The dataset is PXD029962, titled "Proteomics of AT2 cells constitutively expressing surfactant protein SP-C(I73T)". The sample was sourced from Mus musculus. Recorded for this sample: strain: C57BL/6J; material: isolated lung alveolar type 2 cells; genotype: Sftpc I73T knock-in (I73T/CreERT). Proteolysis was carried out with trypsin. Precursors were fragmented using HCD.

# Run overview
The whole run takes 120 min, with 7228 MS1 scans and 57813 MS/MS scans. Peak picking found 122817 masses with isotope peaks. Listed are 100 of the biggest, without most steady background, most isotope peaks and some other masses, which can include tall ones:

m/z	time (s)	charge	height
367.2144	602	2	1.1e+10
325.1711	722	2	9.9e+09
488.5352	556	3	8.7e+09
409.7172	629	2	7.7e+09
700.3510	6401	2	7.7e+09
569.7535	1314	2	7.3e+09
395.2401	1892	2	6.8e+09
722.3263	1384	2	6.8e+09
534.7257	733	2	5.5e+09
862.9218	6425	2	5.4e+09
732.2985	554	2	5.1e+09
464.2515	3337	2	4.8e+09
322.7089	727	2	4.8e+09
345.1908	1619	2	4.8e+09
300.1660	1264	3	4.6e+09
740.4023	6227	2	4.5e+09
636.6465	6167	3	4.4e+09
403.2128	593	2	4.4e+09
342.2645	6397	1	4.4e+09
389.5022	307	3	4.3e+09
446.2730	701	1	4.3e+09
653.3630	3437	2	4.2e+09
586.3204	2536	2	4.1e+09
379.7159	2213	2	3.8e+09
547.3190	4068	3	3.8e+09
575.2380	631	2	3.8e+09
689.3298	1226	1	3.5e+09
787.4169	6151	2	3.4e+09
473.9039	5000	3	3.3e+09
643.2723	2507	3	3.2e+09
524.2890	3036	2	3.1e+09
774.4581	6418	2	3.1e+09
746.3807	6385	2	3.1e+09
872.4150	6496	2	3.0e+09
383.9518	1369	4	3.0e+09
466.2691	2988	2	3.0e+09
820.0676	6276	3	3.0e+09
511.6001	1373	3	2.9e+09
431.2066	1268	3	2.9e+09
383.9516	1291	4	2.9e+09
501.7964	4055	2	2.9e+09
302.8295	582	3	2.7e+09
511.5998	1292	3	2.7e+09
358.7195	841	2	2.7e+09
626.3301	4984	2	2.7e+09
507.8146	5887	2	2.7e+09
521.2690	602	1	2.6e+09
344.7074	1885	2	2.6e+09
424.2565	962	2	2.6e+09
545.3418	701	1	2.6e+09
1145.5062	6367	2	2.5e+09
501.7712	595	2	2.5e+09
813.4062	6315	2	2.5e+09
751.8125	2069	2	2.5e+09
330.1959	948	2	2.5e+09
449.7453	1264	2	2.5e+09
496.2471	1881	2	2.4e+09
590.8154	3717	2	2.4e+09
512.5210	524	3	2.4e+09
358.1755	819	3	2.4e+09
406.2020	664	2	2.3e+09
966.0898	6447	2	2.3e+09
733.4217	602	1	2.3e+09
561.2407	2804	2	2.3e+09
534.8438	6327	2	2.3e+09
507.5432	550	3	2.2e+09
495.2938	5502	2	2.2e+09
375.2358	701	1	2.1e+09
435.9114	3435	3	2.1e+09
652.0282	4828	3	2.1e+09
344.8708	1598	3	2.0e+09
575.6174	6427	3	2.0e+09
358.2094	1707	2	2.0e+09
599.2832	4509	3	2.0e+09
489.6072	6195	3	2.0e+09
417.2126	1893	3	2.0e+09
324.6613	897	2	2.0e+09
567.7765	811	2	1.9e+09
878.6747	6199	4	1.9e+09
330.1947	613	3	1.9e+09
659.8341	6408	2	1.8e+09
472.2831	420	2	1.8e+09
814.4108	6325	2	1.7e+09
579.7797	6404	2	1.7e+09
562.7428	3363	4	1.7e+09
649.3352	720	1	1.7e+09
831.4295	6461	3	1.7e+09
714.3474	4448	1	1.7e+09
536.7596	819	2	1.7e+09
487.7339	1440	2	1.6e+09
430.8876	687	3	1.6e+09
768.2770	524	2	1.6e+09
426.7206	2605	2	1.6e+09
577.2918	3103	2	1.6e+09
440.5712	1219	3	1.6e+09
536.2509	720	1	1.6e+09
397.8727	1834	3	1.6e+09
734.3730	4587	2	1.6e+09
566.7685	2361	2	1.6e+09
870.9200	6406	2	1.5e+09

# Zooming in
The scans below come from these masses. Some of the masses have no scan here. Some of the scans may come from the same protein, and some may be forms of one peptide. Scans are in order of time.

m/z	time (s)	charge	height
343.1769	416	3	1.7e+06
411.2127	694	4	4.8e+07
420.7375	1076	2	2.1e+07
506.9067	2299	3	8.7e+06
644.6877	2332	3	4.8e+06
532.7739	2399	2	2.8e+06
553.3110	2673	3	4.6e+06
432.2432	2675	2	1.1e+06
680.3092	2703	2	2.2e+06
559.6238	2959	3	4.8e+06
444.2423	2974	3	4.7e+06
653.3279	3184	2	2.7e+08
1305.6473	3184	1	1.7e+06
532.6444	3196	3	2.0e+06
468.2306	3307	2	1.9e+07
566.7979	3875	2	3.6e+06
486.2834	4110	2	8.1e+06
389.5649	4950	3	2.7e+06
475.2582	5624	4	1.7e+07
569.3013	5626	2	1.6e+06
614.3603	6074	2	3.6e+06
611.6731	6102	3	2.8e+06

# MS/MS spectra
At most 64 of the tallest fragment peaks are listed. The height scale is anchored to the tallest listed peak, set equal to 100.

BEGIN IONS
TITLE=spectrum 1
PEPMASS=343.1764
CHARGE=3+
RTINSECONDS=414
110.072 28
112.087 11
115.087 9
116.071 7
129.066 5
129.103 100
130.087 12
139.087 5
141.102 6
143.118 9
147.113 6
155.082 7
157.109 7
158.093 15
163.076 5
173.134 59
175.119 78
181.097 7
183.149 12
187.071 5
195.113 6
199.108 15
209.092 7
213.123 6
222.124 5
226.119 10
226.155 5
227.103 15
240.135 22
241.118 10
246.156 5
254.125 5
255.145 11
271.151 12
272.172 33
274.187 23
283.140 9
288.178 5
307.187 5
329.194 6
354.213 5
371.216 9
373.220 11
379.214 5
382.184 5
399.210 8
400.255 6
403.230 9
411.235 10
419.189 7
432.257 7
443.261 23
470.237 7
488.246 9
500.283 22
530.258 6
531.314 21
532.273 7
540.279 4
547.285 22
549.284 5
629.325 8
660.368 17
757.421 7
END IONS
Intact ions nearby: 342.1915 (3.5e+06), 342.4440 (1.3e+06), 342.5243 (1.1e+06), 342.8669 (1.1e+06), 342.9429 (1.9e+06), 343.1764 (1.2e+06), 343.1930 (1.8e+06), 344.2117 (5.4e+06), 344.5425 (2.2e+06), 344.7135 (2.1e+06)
Fragment matches: y1 = 175.119, y2 = 272.172, y1-NH3 = 158.093, y2-NH3 = 255.145, immonium R-NH3 = 112.087, y3 = 373.220, internal PGA = 226.119, b5 = 411.235, internal PGAG = 283.140, y4 = 488.246, y4-H2O = 470.237, y1-H2O = 157.109, b2 = 226.155, b4 = 354.213, b6 = 540.279
Sequences that fit:
  KPGAGEDTPR - 90%
Likely interfering peptide: KEPEKPIDREK/4 at m/z 342.94, with y1 = 147.113, y3 = 432.257, y4 = 547.285, y5 = 660.368, y6 = 757.421

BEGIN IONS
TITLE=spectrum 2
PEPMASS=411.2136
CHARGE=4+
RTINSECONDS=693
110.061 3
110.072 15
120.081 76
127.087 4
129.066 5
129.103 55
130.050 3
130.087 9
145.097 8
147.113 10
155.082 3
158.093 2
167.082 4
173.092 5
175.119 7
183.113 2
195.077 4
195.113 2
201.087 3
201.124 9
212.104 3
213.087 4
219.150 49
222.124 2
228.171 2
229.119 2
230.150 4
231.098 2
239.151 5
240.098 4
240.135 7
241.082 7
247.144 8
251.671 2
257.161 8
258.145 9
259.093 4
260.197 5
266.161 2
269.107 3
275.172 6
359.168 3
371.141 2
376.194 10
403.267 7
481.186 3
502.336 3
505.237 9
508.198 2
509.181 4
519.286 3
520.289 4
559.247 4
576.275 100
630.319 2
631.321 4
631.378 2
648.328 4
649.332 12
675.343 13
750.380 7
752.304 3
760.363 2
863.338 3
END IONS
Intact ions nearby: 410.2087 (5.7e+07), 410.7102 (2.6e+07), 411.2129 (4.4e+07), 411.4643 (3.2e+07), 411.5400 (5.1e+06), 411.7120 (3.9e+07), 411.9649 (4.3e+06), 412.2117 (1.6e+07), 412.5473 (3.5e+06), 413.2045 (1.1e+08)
Fragment matches: y1-H2O = 129.103, immonium H = 110.072, y1 = 147.113, y2-NH3 = 258.145, y1-NH3 = 130.087, y2-H2O = 257.161, y3 = 403.267, b2-NH3 = 241.082, y2 = 275.172, b2-H2O = 240.098, b4-NH3 = 509.181, y4 = 502.336, b6-NH3 = 752.304, y5 = 631.378, b4-H2O = 508.198, b3-H2O = 371.141, y4^2 = 251.671
Sequences that fit:
  QEMHKDLEEVKQK - 90%

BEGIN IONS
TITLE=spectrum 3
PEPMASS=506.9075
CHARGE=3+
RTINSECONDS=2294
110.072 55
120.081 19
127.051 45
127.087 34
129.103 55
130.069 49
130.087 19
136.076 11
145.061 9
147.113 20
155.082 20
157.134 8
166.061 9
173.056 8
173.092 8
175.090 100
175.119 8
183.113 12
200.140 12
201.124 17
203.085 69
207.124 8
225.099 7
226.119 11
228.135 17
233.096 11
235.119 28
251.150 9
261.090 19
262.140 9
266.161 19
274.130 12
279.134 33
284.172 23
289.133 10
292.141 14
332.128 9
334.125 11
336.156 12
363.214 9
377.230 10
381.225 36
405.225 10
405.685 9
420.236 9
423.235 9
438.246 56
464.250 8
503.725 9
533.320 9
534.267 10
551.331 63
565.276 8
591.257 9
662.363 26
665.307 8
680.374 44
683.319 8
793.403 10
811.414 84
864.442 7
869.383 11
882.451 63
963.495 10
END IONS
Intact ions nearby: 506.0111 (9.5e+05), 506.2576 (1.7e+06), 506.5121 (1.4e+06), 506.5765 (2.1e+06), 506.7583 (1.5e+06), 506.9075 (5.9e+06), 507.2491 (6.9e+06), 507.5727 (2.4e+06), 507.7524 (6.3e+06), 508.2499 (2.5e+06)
Fragment matches: immonium H = 110.072, y2 = 279.134, y3 = 336.156, immonium Y = 136.076, y8 = 869.383, y9^2 = 503.725, a2 = 145.061, y4 = 464.250, b2 = 173.056
Sequences that fit:
  GDLNIHSASC(+57.02)KGPY - 90%

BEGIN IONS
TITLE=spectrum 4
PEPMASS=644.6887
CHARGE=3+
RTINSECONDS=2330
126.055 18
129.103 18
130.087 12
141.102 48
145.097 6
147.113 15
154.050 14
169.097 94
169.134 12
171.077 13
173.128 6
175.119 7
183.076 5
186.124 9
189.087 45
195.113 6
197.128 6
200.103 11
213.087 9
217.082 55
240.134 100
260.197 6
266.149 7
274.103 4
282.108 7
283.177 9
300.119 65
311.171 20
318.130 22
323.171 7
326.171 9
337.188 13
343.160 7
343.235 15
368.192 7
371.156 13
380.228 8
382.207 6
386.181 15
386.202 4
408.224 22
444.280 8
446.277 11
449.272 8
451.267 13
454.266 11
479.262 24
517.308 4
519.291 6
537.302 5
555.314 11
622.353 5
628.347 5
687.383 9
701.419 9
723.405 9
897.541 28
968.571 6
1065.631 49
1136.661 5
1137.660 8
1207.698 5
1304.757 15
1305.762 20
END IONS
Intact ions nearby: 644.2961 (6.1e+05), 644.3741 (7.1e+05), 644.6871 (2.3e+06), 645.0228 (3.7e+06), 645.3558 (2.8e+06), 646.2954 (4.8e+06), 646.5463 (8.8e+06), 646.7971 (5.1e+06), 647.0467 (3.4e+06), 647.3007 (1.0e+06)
Fragment matches: internal APA = 240.134, b3-H2O = 300.119, b2 = 217.082, y10 = 1065.631, a2 = 189.087, y8 = 897.541, internal PAAPAA = 479.262, b3 = 318.130, internal PAAPA = 408.224, y13 isotope = 1305.762, internal APAA = 311.171, y1-H2O = 129.103, y13 = 1304.757, y1 = 147.113, y3 = 343.235, b4-H2O = 371.156, internal PAAP = 337.188, y1-NH3 = 130.087, internal PVEK = 454.266, internal PVEKT = 555.314, internal PVE = 326.171, y6 = 701.419, y4 = 444.280, y8^2 = 449.272, internal PAP = 266.149, y9 = 968.571, y11 = 1136.661, y12 = 1207.698, internal PAPVEK = 622.353
Sequences that fit:
  SETAPAAPAAPAPVEKTPVK - 99%

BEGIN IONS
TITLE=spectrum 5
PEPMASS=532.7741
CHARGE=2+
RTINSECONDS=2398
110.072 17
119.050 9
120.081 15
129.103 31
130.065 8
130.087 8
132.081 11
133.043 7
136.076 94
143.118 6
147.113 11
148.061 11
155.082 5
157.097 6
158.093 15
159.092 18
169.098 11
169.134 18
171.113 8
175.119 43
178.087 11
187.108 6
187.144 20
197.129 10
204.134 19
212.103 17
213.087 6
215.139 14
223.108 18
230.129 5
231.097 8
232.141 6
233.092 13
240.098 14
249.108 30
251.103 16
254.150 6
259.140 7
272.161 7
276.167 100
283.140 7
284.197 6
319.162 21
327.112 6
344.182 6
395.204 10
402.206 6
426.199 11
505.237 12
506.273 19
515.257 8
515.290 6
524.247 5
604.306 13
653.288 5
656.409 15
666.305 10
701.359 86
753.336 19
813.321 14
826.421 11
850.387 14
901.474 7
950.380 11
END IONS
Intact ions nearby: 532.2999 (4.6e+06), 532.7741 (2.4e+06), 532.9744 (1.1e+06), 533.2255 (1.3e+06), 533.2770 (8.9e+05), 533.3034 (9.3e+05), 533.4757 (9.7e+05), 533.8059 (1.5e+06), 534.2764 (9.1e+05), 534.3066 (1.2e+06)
Fragment matches: y2 = 276.167, immonium Y = 136.076, y6 = 701.359, y1 = 175.119, internal PV-CO = 169.134, a2 = 223.108, b2 = 251.103, y1-NH3 = 158.093, y5 = 604.306, b2-H2O = 233.092, y4 = 505.237, internal PVND = 426.199, internal PV = 197.129, y8 = 901.474, y2-NH3 = 259.140
Sequences that fit:
  YSIPVNDTR - 99%
Likely interfering peptide: EGYAWAEDKEHC(+57.02)EEYGR/4 at m/z 532.98, with y2 = 232.141, y3 = 395.204, y4 = 524.247, y5 = 653.288, y6 = 813.321, y7 = 950.380

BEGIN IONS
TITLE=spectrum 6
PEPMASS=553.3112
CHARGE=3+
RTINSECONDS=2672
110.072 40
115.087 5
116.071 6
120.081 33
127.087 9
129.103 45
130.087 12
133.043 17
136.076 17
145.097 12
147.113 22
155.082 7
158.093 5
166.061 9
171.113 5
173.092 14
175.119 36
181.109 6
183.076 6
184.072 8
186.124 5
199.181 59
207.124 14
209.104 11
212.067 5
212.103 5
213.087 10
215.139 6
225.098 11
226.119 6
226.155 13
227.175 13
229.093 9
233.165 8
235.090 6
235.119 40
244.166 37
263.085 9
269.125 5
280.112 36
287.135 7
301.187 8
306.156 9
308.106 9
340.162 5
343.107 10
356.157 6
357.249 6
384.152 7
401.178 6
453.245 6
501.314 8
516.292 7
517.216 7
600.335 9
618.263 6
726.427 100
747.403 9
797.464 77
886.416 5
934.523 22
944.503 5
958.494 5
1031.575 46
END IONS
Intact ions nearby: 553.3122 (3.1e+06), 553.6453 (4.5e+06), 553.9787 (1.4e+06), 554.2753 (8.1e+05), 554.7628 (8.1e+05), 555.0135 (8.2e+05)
Fragment matches: y6 = 726.427, y7 = 797.464, a2 = 199.181, y9 = 1031.575, internal PH = 235.119, immonium H = 110.072, y1 = 175.119, y8 = 934.523, internal TA = 173.092, internal PH-CO = 207.124, b2 = 227.175, internal TA-CO = 145.097, internal HA = 209.104, internal PHA = 306.156, internal NN = 229.093, y4 = 501.314, internal TAN = 287.135, internal TA-H2O = 155.082, y9^2 = 516.292, internal PQ = 226.119, internal TANN = 401.178, internal PQNI = 453.245, internal HA-CO = 181.109, internal LT = 215.139, internal TAN-H2O = 269.125, internal NP = 212.103, internal PQN = 340.162, y1-NH3 = 158.093
Sequences that fit:
  ILTANNPHAPQNIVR - 99%

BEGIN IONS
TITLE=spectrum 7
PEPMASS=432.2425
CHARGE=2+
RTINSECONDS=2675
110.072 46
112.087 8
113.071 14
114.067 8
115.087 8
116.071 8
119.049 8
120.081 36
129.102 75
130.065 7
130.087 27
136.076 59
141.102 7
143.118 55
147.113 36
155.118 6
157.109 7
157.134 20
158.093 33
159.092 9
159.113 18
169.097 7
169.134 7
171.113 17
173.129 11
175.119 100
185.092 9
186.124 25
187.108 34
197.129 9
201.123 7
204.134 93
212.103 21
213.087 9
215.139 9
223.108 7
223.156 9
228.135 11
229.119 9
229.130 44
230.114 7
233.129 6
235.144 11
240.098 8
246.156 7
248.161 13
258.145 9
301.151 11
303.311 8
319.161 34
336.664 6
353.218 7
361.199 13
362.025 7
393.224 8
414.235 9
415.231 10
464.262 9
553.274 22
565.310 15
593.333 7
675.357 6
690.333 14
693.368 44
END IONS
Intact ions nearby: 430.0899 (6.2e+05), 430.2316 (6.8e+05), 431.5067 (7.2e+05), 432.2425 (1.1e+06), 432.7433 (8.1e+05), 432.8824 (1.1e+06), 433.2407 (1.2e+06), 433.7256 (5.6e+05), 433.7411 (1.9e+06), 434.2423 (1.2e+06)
Fragment matches: y1 = 175.119, a2 = 143.118, y2-NH3 = 229.130, y7 = 693.368, immonium F = 120.081, y1-NH3 = 158.093, internal GAT-H2O = 212.103, b2 = 171.113, y5 = 565.310, b3 = 228.135, internal GATA = 301.151, y4 = 464.262, immonium R-NH3 = 112.087, y3 = 393.224, y2 = 246.156, y1-H2O = 157.109, internal GAT = 230.114, y7-H2O = 675.357
Sequences that fit:
  GLGATAFAR - 99%

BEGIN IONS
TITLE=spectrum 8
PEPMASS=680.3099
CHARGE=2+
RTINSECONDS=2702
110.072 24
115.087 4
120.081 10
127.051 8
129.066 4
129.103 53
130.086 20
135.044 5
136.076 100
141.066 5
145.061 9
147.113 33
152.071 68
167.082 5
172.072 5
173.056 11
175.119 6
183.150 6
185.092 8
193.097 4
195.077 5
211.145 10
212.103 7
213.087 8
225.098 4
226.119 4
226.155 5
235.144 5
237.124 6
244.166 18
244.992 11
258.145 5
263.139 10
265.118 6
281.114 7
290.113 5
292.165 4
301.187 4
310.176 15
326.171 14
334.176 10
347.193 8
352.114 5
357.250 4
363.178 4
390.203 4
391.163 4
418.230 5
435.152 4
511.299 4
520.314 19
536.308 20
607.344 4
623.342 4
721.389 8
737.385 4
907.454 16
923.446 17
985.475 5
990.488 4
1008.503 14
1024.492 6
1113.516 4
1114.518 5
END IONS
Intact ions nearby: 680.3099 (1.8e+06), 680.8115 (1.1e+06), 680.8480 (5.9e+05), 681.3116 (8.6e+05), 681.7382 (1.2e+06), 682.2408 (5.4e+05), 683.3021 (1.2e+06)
Fragment matches: no assignments
Sequences that fit: unassigned

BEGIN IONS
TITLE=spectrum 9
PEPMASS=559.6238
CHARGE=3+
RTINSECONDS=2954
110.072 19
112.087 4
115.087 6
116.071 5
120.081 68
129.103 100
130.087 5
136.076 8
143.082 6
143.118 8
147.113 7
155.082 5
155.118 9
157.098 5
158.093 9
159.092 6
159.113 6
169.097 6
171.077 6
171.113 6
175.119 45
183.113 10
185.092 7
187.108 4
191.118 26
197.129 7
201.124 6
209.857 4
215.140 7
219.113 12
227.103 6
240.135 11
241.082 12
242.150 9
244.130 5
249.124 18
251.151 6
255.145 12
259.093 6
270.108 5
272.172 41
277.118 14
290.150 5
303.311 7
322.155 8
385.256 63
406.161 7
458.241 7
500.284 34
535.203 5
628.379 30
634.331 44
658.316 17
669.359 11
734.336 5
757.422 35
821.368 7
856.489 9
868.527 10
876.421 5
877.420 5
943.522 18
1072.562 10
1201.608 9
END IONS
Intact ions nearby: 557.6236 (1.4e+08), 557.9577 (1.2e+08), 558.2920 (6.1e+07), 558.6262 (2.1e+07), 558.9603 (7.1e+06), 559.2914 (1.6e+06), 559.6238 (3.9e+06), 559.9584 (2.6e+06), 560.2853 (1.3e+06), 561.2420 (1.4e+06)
Fragment matches: immonium F = 120.081, y3 = 385.256, y1 = 175.119, y2 = 272.172, y6 = 757.422, y4 = 500.284, y5 = 628.379, internal AF-CO = 191.118, y8 = 943.522, internal FE-CO = 249.124, internal FE = 277.118, y2-NH3 = 255.145, internal EE-H2O = 241.082, internal AF = 219.113, b2-NH3 = 183.113, y9 = 1072.562, y7 = 856.489, y10 = 1201.608, y1-NH3 = 158.093, b4-H2O = 458.241, internal FEE = 406.161, b7 = 821.368, internal SV-CO = 159.113, internal SV-H2O = 169.097, internal EE = 259.093, b6 = 734.336, internal KD = 244.130, internal FEEE = 535.203, internal SV = 187.108, immonium R-NH3 = 112.087
Sequences that fit:
  KAFEEESVEKDIPR - 99%

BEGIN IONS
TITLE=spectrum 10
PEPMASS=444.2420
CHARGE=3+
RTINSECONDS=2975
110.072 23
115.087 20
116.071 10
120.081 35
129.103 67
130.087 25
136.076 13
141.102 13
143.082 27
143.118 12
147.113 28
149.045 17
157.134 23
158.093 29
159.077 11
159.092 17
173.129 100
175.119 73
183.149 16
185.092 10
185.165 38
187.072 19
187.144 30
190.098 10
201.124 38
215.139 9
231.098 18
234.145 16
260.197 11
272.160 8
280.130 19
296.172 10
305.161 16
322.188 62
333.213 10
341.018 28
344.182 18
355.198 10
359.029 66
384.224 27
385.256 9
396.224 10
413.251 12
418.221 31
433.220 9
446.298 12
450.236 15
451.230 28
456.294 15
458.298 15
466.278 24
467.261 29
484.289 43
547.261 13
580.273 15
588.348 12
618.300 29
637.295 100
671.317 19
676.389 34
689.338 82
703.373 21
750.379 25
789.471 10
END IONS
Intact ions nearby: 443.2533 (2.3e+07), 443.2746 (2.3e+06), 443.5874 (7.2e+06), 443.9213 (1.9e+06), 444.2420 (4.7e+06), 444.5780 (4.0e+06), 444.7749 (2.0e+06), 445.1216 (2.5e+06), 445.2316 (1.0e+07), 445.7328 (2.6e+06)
Fragment matches: y5 = 637.295, y1 = 175.119, y2 = 322.188, b4 = 484.289, immonium F = 120.081, b4-NH3 = 467.261, a1 = 158.093, y3 = 451.230, y6 = 750.379, b4-H2O = 466.278, y2-NH3 = 305.161, a4 = 456.294, y4 = 580.273, b3 = 413.251, b2-H2O = 296.172, b3-NH3 = 396.224, a3 = 385.256, y3-H2O = 433.220
Sequences that fit:
  (+57.02)-QKVAPLGEEFR - 40%
  QK(+57.02)VAPLGEEFR - 35%
  another sequence or form - 25%
Too few site-determining ions to place the modification firmly.

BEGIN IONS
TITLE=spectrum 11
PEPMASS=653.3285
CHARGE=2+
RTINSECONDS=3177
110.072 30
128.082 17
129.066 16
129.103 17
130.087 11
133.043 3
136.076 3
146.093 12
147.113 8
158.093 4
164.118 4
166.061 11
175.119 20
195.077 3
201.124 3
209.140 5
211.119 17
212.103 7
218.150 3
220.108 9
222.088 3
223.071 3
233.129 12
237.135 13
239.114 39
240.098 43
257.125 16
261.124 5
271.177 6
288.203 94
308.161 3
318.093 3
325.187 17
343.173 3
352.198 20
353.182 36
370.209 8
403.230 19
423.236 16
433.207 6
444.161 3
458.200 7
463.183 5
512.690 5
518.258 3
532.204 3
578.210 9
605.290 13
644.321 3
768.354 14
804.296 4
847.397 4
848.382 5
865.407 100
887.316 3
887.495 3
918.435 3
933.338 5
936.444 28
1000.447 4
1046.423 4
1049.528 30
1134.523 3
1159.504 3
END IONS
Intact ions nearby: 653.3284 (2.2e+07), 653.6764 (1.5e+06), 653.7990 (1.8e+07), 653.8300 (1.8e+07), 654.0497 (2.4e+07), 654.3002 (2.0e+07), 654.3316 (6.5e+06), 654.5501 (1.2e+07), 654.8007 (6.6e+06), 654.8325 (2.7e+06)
Fragment matches: y7 = 865.407, y2 = 288.203, b2-NH3 = 240.098, b2-H2O = 239.114, b3-NH3 = 353.182, y9 = 1049.528, y8 = 936.444, y1 = 175.119, b3-H2O = 352.198, y3 = 403.230, b4-H2O = 423.236, b2 = 257.125, y6 = 768.354, y5 = 605.290, internal PY-CO = 233.129, internal PYSDD = 578.210, b3 = 370.209, y7^2 = 433.207, y2-NH3 = 271.177, y7-NH3 = 848.382, internal PY = 261.124, internal PYSD = 463.183, y7-H2O = 847.397, b9-H2O = 1000.447, y1-NH3 = 158.093, y4 = 518.258, internal SDD = 318.093, prec-H2O^2 = 644.321, y8-H2O = 918.435, immonium Y = 136.076
Sequences that fit:
  QQLAPYSDDLR - 99%

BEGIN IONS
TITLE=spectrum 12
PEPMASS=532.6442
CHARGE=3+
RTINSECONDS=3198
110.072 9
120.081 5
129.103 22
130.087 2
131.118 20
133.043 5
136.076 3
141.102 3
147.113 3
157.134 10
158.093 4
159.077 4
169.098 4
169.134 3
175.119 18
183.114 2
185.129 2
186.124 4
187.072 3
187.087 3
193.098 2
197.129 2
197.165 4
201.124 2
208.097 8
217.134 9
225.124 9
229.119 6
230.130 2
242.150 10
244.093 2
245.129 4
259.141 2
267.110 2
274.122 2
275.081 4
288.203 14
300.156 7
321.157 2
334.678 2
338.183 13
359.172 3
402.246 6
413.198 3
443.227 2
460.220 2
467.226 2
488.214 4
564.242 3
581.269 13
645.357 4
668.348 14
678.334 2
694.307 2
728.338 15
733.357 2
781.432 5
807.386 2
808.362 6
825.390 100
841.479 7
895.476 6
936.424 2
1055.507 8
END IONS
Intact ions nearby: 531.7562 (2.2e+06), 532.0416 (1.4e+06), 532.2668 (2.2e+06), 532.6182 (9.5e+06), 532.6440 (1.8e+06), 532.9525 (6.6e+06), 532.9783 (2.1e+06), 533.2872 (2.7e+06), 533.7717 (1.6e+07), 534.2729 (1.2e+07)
Fragment matches: y1 = 175.119, y2 = 288.203, b3 = 242.150, a2 = 157.134, y7 = 841.479, y1-NH3 = 158.093, y5 = 645.357, b2 = 185.129
Sequences that fit:
  ALGEKAK(+57.02)PVLEDLR - 15%
  ALGEK(+57.02)AKPVLEDLR - 15%
  (+57.02)-ALGEKAKPVLEDLR - 5%
  another sequence or form - 65%
Too few site-determining ions to place the modification firmly.

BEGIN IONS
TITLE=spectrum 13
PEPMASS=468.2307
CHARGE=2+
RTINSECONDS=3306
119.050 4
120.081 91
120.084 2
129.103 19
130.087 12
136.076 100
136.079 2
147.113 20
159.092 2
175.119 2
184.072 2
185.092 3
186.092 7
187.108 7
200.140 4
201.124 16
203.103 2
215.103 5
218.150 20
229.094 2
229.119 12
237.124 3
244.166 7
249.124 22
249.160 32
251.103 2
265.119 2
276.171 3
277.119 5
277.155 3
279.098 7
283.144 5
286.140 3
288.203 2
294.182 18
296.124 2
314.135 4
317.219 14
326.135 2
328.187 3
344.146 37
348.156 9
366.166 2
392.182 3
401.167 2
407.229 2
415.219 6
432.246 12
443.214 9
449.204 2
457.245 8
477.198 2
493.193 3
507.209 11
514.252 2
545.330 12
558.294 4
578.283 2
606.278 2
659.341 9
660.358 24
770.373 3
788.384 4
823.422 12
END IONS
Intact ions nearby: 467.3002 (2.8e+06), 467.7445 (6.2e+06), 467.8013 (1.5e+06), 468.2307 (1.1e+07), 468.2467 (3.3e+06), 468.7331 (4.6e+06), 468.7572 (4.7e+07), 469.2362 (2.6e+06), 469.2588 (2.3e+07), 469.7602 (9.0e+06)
Fragment matches: immonium Y = 136.076, immonium F = 120.081, a2 = 249.124, y1 = 147.113, y1-H2O = 129.103, y2 = 294.182, y1-NH3 = 130.087, y5 = 659.341, internal TTY-H2O = 348.156, y3 = 457.245, b2 = 277.119, y6 = 788.384, y4 = 558.294, internal TT-H2O = 185.092, y2-H2O = 276.171, y2-NH3 = 277.155, y6-H2O = 770.373, internal TY-CO = 237.124, internal TY = 265.119, internal TTY = 366.166, internal TT = 203.103
Sequences that fit:
  FETTYFK - 99%

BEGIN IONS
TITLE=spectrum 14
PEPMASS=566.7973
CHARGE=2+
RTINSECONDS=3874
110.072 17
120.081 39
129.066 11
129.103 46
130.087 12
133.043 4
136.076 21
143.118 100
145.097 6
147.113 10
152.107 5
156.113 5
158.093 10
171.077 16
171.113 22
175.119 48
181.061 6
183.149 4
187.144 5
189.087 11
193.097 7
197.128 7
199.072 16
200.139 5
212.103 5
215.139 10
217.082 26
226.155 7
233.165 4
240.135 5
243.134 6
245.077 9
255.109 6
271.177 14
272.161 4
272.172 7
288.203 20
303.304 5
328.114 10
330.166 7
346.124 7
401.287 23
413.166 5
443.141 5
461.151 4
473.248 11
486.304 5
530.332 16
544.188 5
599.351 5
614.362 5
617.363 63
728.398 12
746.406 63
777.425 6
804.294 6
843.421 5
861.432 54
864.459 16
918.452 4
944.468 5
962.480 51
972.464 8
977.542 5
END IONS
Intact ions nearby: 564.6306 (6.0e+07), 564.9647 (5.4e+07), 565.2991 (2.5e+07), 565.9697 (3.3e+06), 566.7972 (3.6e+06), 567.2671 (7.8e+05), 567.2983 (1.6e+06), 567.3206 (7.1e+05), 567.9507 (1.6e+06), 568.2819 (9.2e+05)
Fragment matches: a2 = 143.118, y5 = 617.363, y6 = 746.406, y7 = 861.432, y8 = 962.480, y1 = 175.119, internal TD = 217.082, y3 = 401.287, b2 = 171.113, y2 = 288.203, internal TD-H2O = 199.072, y4 = 530.332, y2-NH3 = 271.177, y6-H2O = 728.398, internal TD-CO = 189.087, y1-NH3 = 158.093, internal LT = 215.139, internal TDE-H2O = 328.114, internal DE = 245.077, internal LT-H2O = 197.128, internal LTD = 330.166, internal TDE = 346.124, internal EI = 243.134, y8-H2O = 944.468, y7-H2O = 843.421, y5-H2O = 599.351, internal LT-CO = 187.144, b3 = 272.161, internal DESE = 461.151
Sequences that fit:
  GLTDESEILR - 99%

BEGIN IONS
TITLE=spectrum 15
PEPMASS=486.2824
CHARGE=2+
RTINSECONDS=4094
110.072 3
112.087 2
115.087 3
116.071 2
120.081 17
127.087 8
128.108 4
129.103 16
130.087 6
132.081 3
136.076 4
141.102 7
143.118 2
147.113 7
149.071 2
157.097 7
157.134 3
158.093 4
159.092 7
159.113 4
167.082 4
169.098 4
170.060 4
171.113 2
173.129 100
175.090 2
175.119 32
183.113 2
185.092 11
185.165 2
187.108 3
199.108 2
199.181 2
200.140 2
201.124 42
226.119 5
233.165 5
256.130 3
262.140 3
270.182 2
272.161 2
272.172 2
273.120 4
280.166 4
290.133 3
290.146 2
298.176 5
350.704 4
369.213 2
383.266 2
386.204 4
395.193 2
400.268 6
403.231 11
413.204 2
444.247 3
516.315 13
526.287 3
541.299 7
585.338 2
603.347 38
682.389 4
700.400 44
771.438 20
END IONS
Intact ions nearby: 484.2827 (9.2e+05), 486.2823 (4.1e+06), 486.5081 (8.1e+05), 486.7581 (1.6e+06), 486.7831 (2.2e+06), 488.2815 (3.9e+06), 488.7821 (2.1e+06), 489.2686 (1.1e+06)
Fragment matches: a2 = 173.129, y6 = 700.400, b2 = 201.124, y5 = 603.347, y1 = 175.119, y7 = 771.438, y4 = 516.315, y3 = 403.231, internal PS = 185.092, internal AP-CO = 141.102, internal PS-CO = 157.097, internal PSI = 298.176, internal PSI-H2O = 280.166, y1-NH3 = 158.093, internal AP = 169.098, y6-H2O = 682.389, internal PS-H2O = 167.082, y6^2 = 350.704, y3-NH3 = 386.204, y2-NH3 = 273.120, internal PSILD = 526.287, internal APS = 256.130, b3 = 272.161, y5-H2O = 585.338, y2 = 290.146, b2-H2O = 183.113, immonium R-NH3 = 112.087, b4 = 369.213
Sequences that fit:
  SLAPSILDR - 99%

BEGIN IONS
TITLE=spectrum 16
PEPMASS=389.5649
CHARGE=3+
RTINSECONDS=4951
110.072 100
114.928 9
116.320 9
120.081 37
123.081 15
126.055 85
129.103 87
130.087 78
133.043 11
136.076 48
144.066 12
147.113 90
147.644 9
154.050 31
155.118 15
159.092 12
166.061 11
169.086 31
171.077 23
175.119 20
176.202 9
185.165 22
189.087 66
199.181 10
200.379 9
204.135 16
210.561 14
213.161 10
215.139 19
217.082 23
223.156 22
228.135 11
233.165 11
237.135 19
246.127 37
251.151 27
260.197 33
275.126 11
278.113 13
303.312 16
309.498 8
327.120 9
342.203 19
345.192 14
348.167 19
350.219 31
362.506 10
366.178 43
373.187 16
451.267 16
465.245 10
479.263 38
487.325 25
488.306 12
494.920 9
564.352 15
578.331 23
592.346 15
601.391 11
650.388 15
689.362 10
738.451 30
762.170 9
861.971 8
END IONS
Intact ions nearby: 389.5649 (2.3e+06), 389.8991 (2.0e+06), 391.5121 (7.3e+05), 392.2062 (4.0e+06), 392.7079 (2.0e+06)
Fragment matches: immonium H = 110.072, y1 = 147.113, y1-H2O = 129.103, y1-NH3 = 130.087, a2 = 189.087, internal HID = 366.178, internal ELVH = 479.263, y2 = 260.197, internal LVH = 350.219, y6 = 738.451, b2 = 217.082, internal ELV = 342.203, y4 = 488.306, y5 = 601.391, internal VHID = 465.245
Sequences that fit:
  SELVHIDIIK - 99%

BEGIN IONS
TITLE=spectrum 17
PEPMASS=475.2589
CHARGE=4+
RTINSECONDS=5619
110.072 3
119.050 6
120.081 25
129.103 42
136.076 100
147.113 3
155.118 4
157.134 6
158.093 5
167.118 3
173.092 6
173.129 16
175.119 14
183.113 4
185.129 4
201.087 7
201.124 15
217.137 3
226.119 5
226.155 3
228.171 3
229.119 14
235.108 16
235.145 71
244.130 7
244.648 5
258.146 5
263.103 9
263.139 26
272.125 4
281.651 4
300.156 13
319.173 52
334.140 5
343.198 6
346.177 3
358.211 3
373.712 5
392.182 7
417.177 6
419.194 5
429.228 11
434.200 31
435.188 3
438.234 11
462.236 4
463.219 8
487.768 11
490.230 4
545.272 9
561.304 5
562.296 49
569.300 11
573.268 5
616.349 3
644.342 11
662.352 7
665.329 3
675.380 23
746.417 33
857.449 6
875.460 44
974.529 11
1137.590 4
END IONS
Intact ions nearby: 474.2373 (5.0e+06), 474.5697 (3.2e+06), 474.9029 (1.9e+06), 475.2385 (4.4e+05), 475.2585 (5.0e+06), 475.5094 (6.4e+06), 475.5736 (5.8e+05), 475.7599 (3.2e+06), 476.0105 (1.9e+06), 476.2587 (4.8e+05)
Fragment matches: immonium Y = 136.076, internal VY-CO = 235.145, y3 = 319.173, y5 = 562.296, y8 = 875.460, y7 = 746.417, y4 = 434.200, internal VY = 263.139, immonium F = 120.081, y6 = 675.380, internal DF-CO = 235.108, internal TV-CO = 173.129, internal TV = 201.124, internal VE = 229.119, y1 = 175.119, internal VEA = 300.156, y9 = 974.529, y8^2 = 438.234, y8-H2O^2 = 429.228, b6-H2O = 644.342, y10^2 = 569.300, y9^2 = 487.768, internal DF = 263.103, y5-NH3 = 545.272, internal YVEA = 463.219, internal YVE = 392.182, internal EA = 201.087, b6 = 662.352, internal KD = 244.130, y4-NH3 = 417.177, b3 = 343.198, internal AT = 173.092, y8-H2O = 857.449, internal AI-CO = 157.134, y7^2 = 373.712, y1-NH3 = 158.093, internal DFA = 334.140, b5 = 561.304, internal AI = 185.129, y5^2 = 281.651, internal KDFA = 462.236, y10 = 1137.590, internal TV-H2O = 183.113, b2 = 228.171, internal DFAT = 435.188
Sequences that fit:
  VKDFATVYVEAIKDSGR - 98%

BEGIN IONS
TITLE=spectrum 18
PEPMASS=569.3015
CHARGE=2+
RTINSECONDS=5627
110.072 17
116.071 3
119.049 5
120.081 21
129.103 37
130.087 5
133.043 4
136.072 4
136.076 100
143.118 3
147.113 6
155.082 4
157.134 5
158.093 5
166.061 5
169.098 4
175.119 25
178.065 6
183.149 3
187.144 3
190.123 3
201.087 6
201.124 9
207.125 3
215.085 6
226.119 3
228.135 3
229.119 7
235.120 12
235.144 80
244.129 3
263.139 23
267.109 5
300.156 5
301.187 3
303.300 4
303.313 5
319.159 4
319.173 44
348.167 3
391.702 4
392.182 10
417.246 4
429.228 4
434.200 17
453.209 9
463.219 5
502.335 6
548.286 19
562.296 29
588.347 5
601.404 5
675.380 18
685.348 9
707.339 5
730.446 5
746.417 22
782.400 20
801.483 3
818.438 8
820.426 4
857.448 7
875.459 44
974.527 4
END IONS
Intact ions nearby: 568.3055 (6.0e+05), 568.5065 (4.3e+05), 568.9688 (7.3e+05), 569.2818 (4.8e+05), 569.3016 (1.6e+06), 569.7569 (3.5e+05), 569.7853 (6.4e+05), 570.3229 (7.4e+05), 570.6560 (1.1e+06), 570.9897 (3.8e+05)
Against scan 17, the neutral mass is about 760.42 Da lighter. The two peak together, so the shorter may have broken off the longer in the ion source. Shared peaks include scan 17's y1, y3, y4, y5, y6, y7, y8 and y9.
Fragment matches: immonium Y = 136.076, a2 = 235.144, y3 = 319.173, y8 = 875.459, y5 = 562.296, y1 = 175.119, b2 = 263.139, y7 = 746.417, y6 = 675.380, y4 = 434.200, b3 = 392.182, internal VE-CO = 201.124, y8-H2O = 857.448, internal VE = 229.119, internal EA = 201.087, y1-NH3 = 158.093, b4 = 463.219, internal VEA = 300.156, y8-H2O^2 = 429.228, y9 = 974.527, internal KD = 244.129
Sequences that fit:
  YVEAIKDSGR - 99%

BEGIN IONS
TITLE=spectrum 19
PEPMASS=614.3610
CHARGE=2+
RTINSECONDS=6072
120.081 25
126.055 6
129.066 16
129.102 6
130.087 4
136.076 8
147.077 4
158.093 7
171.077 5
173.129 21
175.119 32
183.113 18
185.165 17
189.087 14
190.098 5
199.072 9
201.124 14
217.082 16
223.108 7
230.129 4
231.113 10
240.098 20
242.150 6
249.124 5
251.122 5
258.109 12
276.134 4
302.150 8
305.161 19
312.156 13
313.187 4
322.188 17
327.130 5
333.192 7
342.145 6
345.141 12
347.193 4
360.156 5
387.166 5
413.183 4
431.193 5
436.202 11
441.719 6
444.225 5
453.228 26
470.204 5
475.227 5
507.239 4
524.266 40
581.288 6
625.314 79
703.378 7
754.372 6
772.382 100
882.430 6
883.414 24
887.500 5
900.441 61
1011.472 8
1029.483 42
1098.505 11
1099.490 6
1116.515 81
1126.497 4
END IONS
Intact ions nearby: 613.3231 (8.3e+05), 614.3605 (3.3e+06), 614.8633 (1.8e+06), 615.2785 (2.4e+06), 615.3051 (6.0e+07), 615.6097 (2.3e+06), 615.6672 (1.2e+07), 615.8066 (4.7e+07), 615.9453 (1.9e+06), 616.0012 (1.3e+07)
Fragment matches: a2 = 185.165, y2 = 333.192, y5 = 703.378, y1-H2O = 129.102, y7 = 887.500, y3-H2O = 444.225, y1-NH3 = 130.087
Sequences that fit:
  VIQAIIQEWK - 90%

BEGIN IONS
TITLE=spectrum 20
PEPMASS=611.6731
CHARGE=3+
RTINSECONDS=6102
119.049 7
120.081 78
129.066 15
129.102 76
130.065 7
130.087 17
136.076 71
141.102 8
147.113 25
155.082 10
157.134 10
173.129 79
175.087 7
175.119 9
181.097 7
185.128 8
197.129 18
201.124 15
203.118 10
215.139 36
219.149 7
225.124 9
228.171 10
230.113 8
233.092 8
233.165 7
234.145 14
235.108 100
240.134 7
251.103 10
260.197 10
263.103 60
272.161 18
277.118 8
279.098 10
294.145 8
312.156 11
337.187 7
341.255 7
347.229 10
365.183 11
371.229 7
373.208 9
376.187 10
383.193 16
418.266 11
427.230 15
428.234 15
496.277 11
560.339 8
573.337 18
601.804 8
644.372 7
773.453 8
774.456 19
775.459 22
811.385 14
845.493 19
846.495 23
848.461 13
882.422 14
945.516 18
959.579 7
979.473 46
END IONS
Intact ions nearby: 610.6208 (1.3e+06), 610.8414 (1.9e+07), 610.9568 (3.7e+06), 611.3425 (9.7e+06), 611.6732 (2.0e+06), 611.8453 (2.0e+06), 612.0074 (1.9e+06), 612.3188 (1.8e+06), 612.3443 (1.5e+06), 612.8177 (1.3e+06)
Fragment matches: y1-H2O = 129.102, immonium Y = 136.076, y9 = 979.473, a2 = 215.139, y1 = 147.113, internal LSA = 272.161, y1-NH3 = 130.087, b4-H2O = 383.193, y8 = 882.422, y7 = 811.385, b5-H2O = 496.277, b3-H2O = 312.156, y2 = 260.197, y3 = 347.229, b2-H2O = 225.124, internal LVK = 341.255, b7^2 = 371.229
Sequences that fit:
  ELSALVKIPAGEDYSLK - 90%
Likely interfering peptide: DFLAGGVAAAISK/2 at m/z 610.34, with y2 = 234.145, b2 = 263.103, b3 = 376.187, y4 = 418.266, y6 = 560.339, y9 = 773.453

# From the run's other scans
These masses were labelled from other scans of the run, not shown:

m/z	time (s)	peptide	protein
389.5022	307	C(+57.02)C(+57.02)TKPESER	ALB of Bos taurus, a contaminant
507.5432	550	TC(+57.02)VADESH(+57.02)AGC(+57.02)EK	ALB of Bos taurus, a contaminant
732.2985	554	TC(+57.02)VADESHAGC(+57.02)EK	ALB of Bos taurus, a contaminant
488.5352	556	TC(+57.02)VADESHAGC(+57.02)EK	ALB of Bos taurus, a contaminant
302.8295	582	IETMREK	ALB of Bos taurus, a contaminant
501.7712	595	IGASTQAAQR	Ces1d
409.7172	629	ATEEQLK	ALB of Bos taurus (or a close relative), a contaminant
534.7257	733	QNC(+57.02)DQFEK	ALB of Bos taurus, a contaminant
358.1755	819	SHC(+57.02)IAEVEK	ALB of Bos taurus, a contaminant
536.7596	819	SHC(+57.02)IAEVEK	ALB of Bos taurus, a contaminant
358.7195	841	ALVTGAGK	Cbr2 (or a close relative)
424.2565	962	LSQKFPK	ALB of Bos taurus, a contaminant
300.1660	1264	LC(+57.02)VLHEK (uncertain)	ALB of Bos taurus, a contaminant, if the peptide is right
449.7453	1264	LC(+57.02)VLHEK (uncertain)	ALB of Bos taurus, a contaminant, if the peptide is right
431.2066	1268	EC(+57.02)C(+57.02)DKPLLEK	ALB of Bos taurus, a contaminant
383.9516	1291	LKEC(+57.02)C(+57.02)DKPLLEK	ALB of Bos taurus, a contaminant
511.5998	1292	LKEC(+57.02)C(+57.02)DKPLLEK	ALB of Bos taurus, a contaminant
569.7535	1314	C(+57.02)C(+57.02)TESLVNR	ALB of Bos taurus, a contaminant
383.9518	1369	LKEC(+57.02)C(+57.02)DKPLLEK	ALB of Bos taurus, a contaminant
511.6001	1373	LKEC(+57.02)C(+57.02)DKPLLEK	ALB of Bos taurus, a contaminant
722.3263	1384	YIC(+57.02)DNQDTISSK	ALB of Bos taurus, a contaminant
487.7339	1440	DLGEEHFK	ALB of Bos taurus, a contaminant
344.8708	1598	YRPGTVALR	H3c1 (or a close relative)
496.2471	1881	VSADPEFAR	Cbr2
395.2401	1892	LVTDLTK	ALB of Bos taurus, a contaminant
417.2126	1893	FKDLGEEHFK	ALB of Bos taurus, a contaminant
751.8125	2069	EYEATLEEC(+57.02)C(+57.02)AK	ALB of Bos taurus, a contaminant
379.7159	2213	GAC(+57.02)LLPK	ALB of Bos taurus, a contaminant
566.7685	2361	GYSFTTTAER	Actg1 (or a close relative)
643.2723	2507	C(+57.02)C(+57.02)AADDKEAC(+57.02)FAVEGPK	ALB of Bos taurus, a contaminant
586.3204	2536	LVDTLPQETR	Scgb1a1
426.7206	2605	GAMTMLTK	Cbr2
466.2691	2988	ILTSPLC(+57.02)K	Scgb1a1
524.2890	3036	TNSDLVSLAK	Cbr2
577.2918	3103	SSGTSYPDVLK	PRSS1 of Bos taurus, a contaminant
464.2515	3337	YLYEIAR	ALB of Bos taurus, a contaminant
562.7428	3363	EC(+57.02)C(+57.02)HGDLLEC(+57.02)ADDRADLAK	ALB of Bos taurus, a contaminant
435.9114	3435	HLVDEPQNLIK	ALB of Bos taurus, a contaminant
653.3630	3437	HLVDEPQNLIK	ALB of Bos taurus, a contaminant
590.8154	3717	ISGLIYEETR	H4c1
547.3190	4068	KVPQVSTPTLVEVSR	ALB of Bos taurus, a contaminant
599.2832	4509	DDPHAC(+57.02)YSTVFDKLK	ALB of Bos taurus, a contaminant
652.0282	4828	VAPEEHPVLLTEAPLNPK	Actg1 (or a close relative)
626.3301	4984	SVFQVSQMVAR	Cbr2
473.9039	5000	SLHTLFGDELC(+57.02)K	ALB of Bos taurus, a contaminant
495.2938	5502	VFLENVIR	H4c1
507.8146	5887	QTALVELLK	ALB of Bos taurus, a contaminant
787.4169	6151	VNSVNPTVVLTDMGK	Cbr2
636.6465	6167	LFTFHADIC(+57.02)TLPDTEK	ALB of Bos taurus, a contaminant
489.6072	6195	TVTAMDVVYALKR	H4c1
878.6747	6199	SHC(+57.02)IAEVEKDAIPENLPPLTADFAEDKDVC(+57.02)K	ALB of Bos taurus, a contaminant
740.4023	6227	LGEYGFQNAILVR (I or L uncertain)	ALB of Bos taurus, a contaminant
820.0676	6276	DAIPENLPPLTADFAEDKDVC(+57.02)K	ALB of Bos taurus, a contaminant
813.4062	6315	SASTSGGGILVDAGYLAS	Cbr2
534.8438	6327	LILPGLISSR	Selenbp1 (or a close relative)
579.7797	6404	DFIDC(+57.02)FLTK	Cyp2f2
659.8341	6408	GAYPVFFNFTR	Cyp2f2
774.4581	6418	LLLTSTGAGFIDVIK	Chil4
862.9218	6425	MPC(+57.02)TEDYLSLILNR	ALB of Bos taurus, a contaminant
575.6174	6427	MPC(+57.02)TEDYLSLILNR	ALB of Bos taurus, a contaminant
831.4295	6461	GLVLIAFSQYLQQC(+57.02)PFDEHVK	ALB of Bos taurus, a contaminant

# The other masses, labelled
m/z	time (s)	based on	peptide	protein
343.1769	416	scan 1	KPGAGEDTPR	Gak
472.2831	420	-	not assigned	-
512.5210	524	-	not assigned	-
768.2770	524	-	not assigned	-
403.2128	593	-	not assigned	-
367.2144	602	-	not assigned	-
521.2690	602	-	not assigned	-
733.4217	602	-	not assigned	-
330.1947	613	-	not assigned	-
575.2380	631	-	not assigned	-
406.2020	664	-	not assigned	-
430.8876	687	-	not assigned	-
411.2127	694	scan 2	QEMHKDLEEVKQK	APOA1 of Bos taurus, a contaminant
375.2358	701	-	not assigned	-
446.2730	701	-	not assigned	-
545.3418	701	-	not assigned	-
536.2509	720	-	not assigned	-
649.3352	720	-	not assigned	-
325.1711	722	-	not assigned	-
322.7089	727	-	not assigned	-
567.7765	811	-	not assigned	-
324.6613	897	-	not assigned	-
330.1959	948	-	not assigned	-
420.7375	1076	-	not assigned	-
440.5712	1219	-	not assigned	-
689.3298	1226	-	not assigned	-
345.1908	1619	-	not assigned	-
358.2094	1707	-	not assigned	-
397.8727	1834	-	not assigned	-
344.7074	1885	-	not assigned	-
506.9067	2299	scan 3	GDLNIHSASC(+57.02)KGPY	Chil3
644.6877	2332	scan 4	SETAPAAPAAPAPVEKTPVK	H1-3
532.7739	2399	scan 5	YSIPVNDTR	Gak
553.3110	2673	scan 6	ILTANNPHAPQNIVR	Dnai1
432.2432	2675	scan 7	GLGATAFAR	Lrrc74b
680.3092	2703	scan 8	not assigned	-
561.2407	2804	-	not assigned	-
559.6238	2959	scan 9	KAFEEESVEKDIPR	Chil3
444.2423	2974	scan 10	(+57.02)-QKVAPLGEEFR (only a guess)	APOA1 of Bos taurus, a contaminant, if the peptide is right
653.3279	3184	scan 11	QQLAPYSDDLR	APOA1 of Bos taurus, a contaminant
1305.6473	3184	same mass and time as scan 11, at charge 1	QQLAPYSDDLR	APOA1 of Bos taurus, a contaminant
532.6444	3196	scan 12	ALGEKAK(+57.02)PVLEDLR (only a guess)	APOA1 of Bos taurus, a contaminant, if the peptide is right
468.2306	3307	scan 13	FETTYFK	Acss2
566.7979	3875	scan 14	GLTDESEILR	Hid1
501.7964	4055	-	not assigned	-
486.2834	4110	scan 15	SLAPSILDR	Tmem167a
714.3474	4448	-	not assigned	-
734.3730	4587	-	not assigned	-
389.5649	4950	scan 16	SELVHIDIIK	Dnai1
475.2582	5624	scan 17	VKDFATVYVEAIKDSGR	APOA1 of Bos taurus, a contaminant
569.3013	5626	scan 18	YVEAIKDSGR	APOA1 of Bos taurus, a contaminant
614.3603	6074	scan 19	VIQAIIQEWK	ODAD3
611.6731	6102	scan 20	ELSALVKIPAGEDYSLK	Sugt1
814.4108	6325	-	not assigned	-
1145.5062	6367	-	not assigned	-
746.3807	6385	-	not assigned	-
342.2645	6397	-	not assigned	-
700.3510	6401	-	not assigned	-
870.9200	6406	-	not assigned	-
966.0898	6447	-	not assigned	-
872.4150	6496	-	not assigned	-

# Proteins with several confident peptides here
- Scans 1 and 5: 2 peptides of Cyclin-G-associated kinase (Gak, Q99KY4). These scans cover residues 276-284 and 840-849 of its 1305 residues.
- Scans 2, 11, 17 and 18: 4 peptides of Apolipoprotein A-I (APOA1, P15497, Bos taurus), a common contaminant. These scans cover residues 34-50, 107-119 and 184-194 of its 265 residues. Scans 10 and 12 may belong here too.
- Scans 3 and 9: 2 peptides of Chitinase-like protein 3 (Chil3, O35744). These scans cover residues 164-177 and 385-398 of its 398 residues.
- Scans 6 and 16: 2 peptides of Dynein axonemal intermediate chain 1 (Dnai1, Q8C0M8). These scans cover residues 62-76 and 469-478 of its 701 residues.